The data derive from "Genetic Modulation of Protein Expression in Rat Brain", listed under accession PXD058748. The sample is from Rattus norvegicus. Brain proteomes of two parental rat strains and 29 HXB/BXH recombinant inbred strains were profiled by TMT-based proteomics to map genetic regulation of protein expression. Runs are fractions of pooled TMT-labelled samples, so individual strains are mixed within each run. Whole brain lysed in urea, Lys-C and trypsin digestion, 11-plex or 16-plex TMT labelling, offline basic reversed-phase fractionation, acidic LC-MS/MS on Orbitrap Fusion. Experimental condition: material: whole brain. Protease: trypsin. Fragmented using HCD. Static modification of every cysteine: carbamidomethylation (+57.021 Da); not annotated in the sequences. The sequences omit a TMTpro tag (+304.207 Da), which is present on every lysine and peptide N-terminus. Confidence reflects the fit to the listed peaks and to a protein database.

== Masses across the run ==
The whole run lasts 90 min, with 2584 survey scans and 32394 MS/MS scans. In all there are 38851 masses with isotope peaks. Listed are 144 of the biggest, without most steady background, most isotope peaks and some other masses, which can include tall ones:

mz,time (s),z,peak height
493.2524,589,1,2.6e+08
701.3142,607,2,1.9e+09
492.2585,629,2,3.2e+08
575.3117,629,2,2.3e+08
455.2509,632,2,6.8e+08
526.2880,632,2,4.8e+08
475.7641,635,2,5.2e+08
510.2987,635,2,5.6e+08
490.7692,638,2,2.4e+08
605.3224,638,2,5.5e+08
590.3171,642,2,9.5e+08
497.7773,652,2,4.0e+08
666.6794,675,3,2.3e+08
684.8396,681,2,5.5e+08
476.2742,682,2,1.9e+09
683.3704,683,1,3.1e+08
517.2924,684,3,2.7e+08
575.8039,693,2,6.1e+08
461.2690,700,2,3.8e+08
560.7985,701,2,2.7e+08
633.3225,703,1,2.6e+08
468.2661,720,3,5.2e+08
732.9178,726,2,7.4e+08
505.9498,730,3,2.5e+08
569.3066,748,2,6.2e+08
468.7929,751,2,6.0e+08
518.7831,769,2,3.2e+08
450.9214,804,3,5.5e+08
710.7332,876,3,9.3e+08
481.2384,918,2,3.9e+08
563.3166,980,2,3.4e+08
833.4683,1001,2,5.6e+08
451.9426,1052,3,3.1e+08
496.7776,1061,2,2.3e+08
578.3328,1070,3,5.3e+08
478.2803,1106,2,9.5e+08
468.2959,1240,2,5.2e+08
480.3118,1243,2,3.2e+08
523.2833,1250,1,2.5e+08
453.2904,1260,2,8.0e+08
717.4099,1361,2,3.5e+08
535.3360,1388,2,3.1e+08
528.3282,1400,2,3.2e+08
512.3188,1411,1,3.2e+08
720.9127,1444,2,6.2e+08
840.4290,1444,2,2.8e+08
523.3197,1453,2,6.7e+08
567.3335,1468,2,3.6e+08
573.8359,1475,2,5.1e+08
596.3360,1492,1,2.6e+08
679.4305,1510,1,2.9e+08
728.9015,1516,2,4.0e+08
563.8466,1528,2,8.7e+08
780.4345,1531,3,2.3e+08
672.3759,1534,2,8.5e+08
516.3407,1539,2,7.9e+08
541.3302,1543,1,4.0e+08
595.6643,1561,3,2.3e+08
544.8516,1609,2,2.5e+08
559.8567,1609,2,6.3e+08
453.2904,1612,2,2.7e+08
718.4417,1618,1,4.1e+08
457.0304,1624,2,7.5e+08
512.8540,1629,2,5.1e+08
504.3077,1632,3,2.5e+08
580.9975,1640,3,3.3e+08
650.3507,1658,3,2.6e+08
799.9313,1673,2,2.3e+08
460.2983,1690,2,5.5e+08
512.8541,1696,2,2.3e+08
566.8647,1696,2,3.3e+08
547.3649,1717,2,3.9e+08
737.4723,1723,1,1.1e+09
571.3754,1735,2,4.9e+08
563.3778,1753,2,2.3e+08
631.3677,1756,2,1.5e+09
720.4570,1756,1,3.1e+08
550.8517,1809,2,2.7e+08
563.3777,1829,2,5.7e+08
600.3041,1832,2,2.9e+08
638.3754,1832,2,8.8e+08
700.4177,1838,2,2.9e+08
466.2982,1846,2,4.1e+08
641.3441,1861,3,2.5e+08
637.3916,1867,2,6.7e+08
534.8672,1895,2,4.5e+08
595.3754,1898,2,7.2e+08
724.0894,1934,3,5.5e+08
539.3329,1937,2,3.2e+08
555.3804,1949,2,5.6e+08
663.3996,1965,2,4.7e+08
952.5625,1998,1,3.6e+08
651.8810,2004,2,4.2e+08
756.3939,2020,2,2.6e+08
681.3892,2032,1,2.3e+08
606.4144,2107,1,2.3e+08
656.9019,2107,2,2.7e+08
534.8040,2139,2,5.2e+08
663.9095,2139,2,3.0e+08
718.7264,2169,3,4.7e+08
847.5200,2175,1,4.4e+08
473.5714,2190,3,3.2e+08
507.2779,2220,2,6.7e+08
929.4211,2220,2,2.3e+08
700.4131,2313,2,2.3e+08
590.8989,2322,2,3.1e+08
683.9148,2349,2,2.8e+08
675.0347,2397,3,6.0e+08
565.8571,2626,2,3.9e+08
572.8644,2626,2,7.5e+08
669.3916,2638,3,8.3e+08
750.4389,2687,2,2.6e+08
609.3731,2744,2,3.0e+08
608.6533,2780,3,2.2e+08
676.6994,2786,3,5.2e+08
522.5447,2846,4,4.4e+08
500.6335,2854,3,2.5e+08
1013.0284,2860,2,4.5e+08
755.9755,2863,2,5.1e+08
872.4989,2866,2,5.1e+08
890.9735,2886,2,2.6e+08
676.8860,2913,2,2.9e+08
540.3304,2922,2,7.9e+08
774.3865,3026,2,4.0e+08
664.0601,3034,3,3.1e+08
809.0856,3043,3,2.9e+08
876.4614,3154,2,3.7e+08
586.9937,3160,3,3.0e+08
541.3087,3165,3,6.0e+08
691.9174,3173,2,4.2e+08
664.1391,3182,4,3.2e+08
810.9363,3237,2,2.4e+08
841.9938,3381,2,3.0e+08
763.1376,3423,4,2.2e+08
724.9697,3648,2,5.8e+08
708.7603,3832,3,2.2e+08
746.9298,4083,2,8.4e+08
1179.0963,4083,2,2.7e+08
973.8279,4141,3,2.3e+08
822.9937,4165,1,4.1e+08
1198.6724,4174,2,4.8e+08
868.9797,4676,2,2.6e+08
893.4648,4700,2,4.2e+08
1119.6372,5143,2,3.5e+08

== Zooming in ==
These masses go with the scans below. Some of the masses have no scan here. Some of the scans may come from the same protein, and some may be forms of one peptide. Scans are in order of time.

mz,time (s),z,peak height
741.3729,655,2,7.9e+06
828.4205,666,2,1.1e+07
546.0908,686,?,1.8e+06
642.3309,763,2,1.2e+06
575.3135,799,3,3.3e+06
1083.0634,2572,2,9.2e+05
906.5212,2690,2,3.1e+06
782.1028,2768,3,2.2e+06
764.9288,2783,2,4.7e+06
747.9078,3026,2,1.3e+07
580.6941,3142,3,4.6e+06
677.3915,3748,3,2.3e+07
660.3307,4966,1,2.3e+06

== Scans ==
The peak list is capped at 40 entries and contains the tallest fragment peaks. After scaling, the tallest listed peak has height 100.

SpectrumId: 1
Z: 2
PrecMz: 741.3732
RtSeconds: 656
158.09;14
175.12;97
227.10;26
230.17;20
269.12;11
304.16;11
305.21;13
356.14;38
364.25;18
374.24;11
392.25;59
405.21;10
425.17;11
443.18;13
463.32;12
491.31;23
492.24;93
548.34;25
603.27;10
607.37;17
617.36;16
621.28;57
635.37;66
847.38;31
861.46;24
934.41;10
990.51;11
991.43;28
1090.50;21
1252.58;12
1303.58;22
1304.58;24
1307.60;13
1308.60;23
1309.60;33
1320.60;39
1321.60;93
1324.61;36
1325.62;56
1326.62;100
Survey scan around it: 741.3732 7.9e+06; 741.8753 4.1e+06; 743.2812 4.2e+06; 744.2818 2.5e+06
First choice: SVGSPEESTER
Match probability: 99%
Source protein: Nuclear receptor coactivator 7 (Ncoa7, F1LWN1)
Fragment annotation: 175.12 (y_1), 304.16 (y_2), 405.21 (y_3), 492.24 (y_4), 621.28 (y_5), 847.38 (y_7), 934.41 (y_8), 991.43 (y_9), 1090.50 (y_10), 392.25 (b_1), 491.31 (b_2), 548.34 (b_3), 635.37 (b_4), 861.46 (b_6), 990.51 (b_7), 158.09 (y_1-NH3), 603.27 (y_5-H2O), 617.36 (b_4-H2O), 364.25 (a_1), 463.32 (a_2), 607.37 (a_4), 227.10 (internal PE), 356.14 (internal PEE), 443.18 (internal SPEE), 305.21 (cleaved tag)

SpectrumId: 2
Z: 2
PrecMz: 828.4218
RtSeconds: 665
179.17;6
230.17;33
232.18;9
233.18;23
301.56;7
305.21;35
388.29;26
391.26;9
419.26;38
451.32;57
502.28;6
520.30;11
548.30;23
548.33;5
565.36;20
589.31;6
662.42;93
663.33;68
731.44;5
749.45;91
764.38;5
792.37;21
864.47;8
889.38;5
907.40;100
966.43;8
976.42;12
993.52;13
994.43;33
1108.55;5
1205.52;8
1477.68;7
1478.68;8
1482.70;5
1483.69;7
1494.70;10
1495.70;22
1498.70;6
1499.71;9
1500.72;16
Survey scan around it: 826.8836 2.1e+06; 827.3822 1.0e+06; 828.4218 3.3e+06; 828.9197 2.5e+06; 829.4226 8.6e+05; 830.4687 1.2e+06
First choice: NEDEDSPNK
Match probability: 99%
Source protein: Large ribosomal subunit protein eL31 (Rpl31, P62902)
Fragment annotation: 451.32 (y_1), 565.36 (y_2), 662.42 (y_3), 749.45 (y_4), 864.47 (y_5), 993.52 (y_6), 1108.55 (y_7), 419.26 (b_1), 548.30 (b_2), 663.33 (b_3), 792.37 (b_4), 907.40 (b_5), 994.43 (b_6), 1205.52 (b_8), 548.33 (y_2-NH3), 731.44 (y_4-H2O), 889.38 (b_5-H2O), 976.42 (b_6-H2O), 391.26 (a_1), 520.30 (a_2), 764.38 (a_4), 966.43 (a_6), 305.21 (cleaved tag)

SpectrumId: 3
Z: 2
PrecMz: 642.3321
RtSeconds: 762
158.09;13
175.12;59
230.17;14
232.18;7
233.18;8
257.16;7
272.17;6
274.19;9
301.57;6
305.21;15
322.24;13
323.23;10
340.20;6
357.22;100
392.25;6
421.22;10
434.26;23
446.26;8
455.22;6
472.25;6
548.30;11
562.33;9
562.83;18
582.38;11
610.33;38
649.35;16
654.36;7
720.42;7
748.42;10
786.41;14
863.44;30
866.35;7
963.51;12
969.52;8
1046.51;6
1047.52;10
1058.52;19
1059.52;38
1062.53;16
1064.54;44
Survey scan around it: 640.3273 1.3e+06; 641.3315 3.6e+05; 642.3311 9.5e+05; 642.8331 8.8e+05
First choice: ENTVDM[Oxidation]VR
Match probability: 99%
Source protein: Eukaryotic translation initiation factor 4 gamma, 3 (Eif4g3, A0A8I6A378)
Fragment annotation: 175.12 (y_1), 274.19 (y_2), 421.22 (y_3), 434.26 (b_1), 548.30 (b_2), 649.35 (b_3), 748.42 (b_4), 863.44 (b_5), 158.09 (y_1-NH3), 257.16 (y_2-NH3), 357.22 (y_3-CH4SO), 472.25 (y_4-CH4SO), 786.41 (y_7-CH4SO), 720.42 (a_4), 610.33 (prec-CH4SO++), 305.21 (cleaved tag)

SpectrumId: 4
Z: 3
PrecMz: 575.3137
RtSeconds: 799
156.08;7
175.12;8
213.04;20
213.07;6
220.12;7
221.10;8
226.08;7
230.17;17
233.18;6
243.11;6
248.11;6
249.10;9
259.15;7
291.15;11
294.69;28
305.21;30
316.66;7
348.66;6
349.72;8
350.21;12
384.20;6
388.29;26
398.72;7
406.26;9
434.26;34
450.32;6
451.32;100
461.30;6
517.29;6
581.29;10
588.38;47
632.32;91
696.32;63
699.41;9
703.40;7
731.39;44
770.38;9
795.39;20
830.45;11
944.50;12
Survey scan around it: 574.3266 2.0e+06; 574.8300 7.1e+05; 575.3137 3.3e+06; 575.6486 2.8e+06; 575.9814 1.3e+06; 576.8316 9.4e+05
First choice: EM[Oxidation]DVVNQHK
Match probability: 99%
Source protein: Stalled ribosome sensor GCN1 (Gcn1, F1LRI5)
Fragment annotation: 451.32 (y_1), 588.38 (y_2), 294.69 (y_2++), 434.26 (b_1), 581.29 (b_2), 696.32 (b_3), 795.39 (b_4), 699.41 (y_3-NH3), 350.21 (y_3-NH3++), 517.29 (b_2-CH4SO), 632.32 (b_3-CH4SO), 731.39 (b_4-CH4SO), 944.50 (b_6-CH4SO), 406.26 (a_1), 243.11 (internal NQ), 305.21 (cleaved tag)

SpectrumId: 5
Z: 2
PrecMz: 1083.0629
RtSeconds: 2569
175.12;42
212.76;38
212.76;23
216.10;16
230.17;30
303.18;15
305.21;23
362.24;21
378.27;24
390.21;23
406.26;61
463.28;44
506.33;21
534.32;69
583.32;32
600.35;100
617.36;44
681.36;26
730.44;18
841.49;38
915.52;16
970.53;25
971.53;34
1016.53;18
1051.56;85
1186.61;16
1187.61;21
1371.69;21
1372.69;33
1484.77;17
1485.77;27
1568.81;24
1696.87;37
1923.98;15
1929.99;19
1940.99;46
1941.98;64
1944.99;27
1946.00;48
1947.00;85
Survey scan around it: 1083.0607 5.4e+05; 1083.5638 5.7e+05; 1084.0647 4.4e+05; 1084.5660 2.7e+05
First choice: TGAM[Oxidation]LGQSEELQPLSQR
Match probability: 99%
Source protein: Epsin 2 (Epn2, F1LQ45)
Fragment annotation: 175.12 (y_1), 303.18 (y_2), 390.21 (y_3), 600.35 (y_5), 841.49 (y_7), 970.53 (y_8), 1186.61 (y_10), 1371.69 (y_12), 1484.77 (y_13), 406.26 (b_1), 463.28 (b_2), 534.32 (b_3), 681.36 (b_4), 583.32 (y_5-NH3), 617.36 (b_4-CH4SO), 730.44 (b_5-CH4SO), 915.52 (b_7-CH4SO), 378.27 (a_1), 506.33 (a_3), 216.10 (internal QS), 305.21 (cleaved tag), 1187.61 (y_10 iso1), 1372.69 (y_12 iso1), 1485.77 (y_13 iso1)

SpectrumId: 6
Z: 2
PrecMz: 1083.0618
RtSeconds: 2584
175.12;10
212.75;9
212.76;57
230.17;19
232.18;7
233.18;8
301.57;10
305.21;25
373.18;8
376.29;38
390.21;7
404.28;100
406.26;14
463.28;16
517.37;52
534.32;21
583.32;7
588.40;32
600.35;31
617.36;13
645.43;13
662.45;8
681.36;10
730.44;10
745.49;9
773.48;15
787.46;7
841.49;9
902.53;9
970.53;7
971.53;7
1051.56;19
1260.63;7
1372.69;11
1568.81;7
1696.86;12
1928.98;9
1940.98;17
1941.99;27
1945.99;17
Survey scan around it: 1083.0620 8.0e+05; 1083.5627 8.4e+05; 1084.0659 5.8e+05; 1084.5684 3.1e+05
The same precursor as scan 5 and at about the same time. Recurring here: scan 5's b_2, b_3, b_4, y_1, y_3, y_5, y_7 and y_8.
First choice: TGAM[Oxidation]LGQSEELQPLSQR
Match probability: 99%
Source protein: Epsin 2 (Epn2, F1LQ45)
Fragment annotation: 175.12 (y_1), 390.21 (y_3), 600.35 (y_5), 841.49 (y_7), 970.53 (y_8), 406.26 (b_1), 463.28 (b_2), 534.32 (b_3), 681.36 (b_4), 373.18 (y_3-NH3), 583.32 (y_5-NH3), 617.36 (b_4-CH4SO), 730.44 (b_5-CH4SO), 787.46 (b_6-CH4SO), 1260.63 (b_10-CH4SO), 305.21 (cleaved tag), 971.53 (y_8 iso1)

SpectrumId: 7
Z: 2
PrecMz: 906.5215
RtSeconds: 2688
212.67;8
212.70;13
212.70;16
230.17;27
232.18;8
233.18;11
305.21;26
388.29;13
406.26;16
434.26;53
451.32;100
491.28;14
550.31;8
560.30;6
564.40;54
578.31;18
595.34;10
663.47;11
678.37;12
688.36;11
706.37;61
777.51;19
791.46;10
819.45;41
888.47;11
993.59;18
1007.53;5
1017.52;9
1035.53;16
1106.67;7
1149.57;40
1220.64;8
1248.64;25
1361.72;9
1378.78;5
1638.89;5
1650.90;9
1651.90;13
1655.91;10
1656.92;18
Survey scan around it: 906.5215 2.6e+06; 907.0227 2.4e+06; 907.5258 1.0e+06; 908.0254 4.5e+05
First choice: EGSQLSENVLK
Match probability: 99%
Source protein: Nuclear receptor coactivator 7 (Ncoa7, F1LWN1)
Fragment annotation: 451.32 (y_1), 564.40 (y_2), 663.47 (y_3), 777.51 (y_4), 993.59 (y_6), 1106.67 (y_7), 1378.78 (y_10), 434.26 (b_1), 491.28 (b_2), 578.31 (b_3), 706.37 (b_4), 819.45 (b_5), 1035.53 (b_7), 1149.57 (b_8), 1248.64 (b_9), 1361.72 (b_10), 560.30 (b_3-H2O), 688.36 (b_4-H2O), 888.47 (b_6-H2O), 1017.52 (b_7-H2O), 406.26 (a_1), 550.31 (a_3), 678.37 (a_4), 791.46 (a_5), 1007.53 (a_7), 1220.64 (a_9), 305.21 (cleaved tag)

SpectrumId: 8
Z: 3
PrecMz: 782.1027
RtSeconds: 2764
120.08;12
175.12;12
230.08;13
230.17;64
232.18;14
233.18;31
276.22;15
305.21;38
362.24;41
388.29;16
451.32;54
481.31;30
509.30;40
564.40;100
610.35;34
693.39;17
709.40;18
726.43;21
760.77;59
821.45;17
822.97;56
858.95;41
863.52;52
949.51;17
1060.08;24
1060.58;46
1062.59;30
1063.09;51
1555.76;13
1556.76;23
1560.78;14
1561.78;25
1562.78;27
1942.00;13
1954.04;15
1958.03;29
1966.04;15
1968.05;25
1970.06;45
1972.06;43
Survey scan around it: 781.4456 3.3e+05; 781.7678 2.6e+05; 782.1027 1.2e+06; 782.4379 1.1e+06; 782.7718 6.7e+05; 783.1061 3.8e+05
First choice: GFTM[Oxidation]QQAAGLRPSDLK
Match probability: 90%
Source protein: Retinaldehyde-binding protein 1 (Rlbp1, A6JC48)
Fragment annotation: 451.32 (y_1), 564.40 (y_2), 863.52 (y_5), 362.24 (b_1), 509.30 (b_2), 610.35 (b_3), 1966.04 (y_15-NH3), 693.39 (b_4-CH4SO), 821.45 (b_5-CH4SO), 949.51 (b_6-CH4SO), 481.31 (a_2), 760.77 (prec-CH4SO+++), 120.08 (imm. F), 305.21 (cleaved tag)

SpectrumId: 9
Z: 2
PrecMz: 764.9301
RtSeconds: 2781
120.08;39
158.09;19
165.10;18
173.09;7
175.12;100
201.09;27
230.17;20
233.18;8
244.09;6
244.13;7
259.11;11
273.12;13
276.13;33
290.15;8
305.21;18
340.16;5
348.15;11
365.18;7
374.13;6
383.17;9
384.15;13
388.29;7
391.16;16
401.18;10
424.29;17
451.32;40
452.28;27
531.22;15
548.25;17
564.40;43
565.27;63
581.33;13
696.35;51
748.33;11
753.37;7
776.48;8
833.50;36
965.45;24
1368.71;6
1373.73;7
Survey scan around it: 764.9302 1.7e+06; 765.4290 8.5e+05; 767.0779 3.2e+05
First choice: FEDGPDLK
Match probability: 99%
Source protein: Sorting nexin 7 (Snx7, F7EXP7)
Fragment annotation: 451.32 (y_1), 564.40 (y_2), 776.48 (y_4), 833.50 (y_5), 452.28 (b_1), 581.33 (b_2), 696.35 (b_3), 753.37 (b_4), 965.45 (b_6), 424.29 (a_1), 120.08 (imm. F), 305.21 (cleaved tag)

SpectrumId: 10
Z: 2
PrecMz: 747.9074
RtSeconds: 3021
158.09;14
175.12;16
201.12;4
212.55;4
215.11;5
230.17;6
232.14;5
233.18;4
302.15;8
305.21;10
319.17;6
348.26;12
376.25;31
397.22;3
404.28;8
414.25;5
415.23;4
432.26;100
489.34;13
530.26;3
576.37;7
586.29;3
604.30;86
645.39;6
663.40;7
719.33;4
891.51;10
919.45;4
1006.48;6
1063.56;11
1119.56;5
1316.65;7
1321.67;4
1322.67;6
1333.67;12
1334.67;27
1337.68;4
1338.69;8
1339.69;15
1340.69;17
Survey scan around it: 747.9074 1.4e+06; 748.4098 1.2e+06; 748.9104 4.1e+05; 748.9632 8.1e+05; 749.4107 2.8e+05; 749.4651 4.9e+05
First choice: ALSSINGNMQR
Match probability: 80%
Alternatives: another sequence or form, probability 20%
Source protein: Major facilitator superfamily domain containing 4B2 (Mfsd4b2, A0ABK0LLD5), if the peptide is right
Fragment annotation: 175.12 (y_1), 719.33 (y_6), 919.45 (y_8), 1006.48 (y_9), 1119.56 (y_10), 376.25 (b_1), 489.34 (b_2), 576.37 (b_3), 663.40 (b_4), 158.09 (y_1-NH3), 645.39 (b_4-H2O), 348.26 (a_1), 305.21 (cleaved tag)

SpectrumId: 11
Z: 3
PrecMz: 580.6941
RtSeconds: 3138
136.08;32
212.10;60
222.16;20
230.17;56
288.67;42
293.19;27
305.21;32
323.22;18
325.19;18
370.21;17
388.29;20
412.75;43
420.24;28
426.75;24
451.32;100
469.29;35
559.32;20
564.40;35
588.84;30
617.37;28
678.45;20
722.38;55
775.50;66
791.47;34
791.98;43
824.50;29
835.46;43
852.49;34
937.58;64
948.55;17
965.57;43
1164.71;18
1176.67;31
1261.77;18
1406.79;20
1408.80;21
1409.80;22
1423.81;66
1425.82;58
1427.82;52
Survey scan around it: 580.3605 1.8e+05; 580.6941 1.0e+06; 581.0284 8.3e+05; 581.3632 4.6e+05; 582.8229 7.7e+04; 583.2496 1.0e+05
First choice: DRYLIPNIK
Match probability: 99%
Source protein: Dmx-like 2 (Dmxl2, F1M3W5)
Fragment annotation: 451.32 (y_1), 564.40 (y_2), 678.45 (y_3), 775.50 (y_4), 420.24 (b_1), 288.67 (b_2++), 370.21 (b_3++), 852.49 (b_4), 426.75 (b_4++), 965.57 (b_5), 1176.67 (b_7), 588.84 (b_7++), 559.32 (b_2-NH3), 722.38 (b_3-NH3), 835.46 (b_4-NH3), 948.55 (b_5-NH3), 824.50 (a_4), 937.58 (a_5), 212.10 (internal PN), 325.19 (internal IPN), 136.08 (imm. Y), 305.21 (cleaved tag)

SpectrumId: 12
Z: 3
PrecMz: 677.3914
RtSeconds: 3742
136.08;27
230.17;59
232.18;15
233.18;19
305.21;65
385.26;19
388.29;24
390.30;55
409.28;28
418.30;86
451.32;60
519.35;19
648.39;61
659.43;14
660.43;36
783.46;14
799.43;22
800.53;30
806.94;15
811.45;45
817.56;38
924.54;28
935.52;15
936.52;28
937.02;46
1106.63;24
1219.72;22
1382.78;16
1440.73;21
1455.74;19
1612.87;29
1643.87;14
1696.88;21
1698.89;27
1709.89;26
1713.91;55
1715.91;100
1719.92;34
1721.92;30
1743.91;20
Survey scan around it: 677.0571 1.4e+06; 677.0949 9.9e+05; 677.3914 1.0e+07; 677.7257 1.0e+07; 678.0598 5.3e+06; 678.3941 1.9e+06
First choice: ITEYLCEPLRK
Match probability: 99%
Source protein: AP-2 complex subunit beta (Ap2b1, P62944) (or a close relative)
Fragment annotation: 451.32 (y_1), 817.56 (y_4), 409.28 (y_4++), 1106.63 (y_6), 1219.72 (y_7), 1382.78 (y_8), 1612.87 (y_10), 806.94 (y_10++), 418.30 (b_1), 519.35 (b_2), 648.39 (b_3), 811.45 (b_4), 924.54 (b_5), 800.53 (y_4-NH3), 390.30 (a_1), 783.46 (a_4), 136.08 (imm. Y), 305.21 (cleaved tag)

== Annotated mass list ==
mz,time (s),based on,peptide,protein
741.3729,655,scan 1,SVGSPEESTER,Ncoa7
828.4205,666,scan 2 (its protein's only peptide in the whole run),NEDEDSPNK,Rpl31 (rests on one peptide)
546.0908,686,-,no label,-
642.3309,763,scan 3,ENTVDM[Oxidation]VR,Eif4g3
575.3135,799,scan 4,EM[Oxidation]DVVNQHK,Gcn1
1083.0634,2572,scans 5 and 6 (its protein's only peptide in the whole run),TGAM[Oxidation]LGQSEELQPLSQR,Epn2 (rests on one peptide)
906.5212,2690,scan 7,EGSQLSENVLK,Ncoa7
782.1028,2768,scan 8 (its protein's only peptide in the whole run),GFTM[Oxidation]QQAAGLRPSDLK,Rlbp1 (rests on one peptide)
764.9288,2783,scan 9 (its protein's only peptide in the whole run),FEDGPDLK,Snx7 (rests on one peptide)
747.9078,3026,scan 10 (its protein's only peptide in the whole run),ALSSINGNMQR (uncertain),"Mfsd4b2, if the peptide is right (rests on one peptide)"
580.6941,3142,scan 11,DRYLIPNIK,Dmxl2
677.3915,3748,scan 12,ITEYLCEPLRK,Ap2b1 (or a close relative)
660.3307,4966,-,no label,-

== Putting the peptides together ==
- Scans 1 and 7: 2 peptides of Nuclear receptor coactivator 7 (Ncoa7, F1LWN1). These scans cover residues 348-358 and 532-542 of its 968 residues.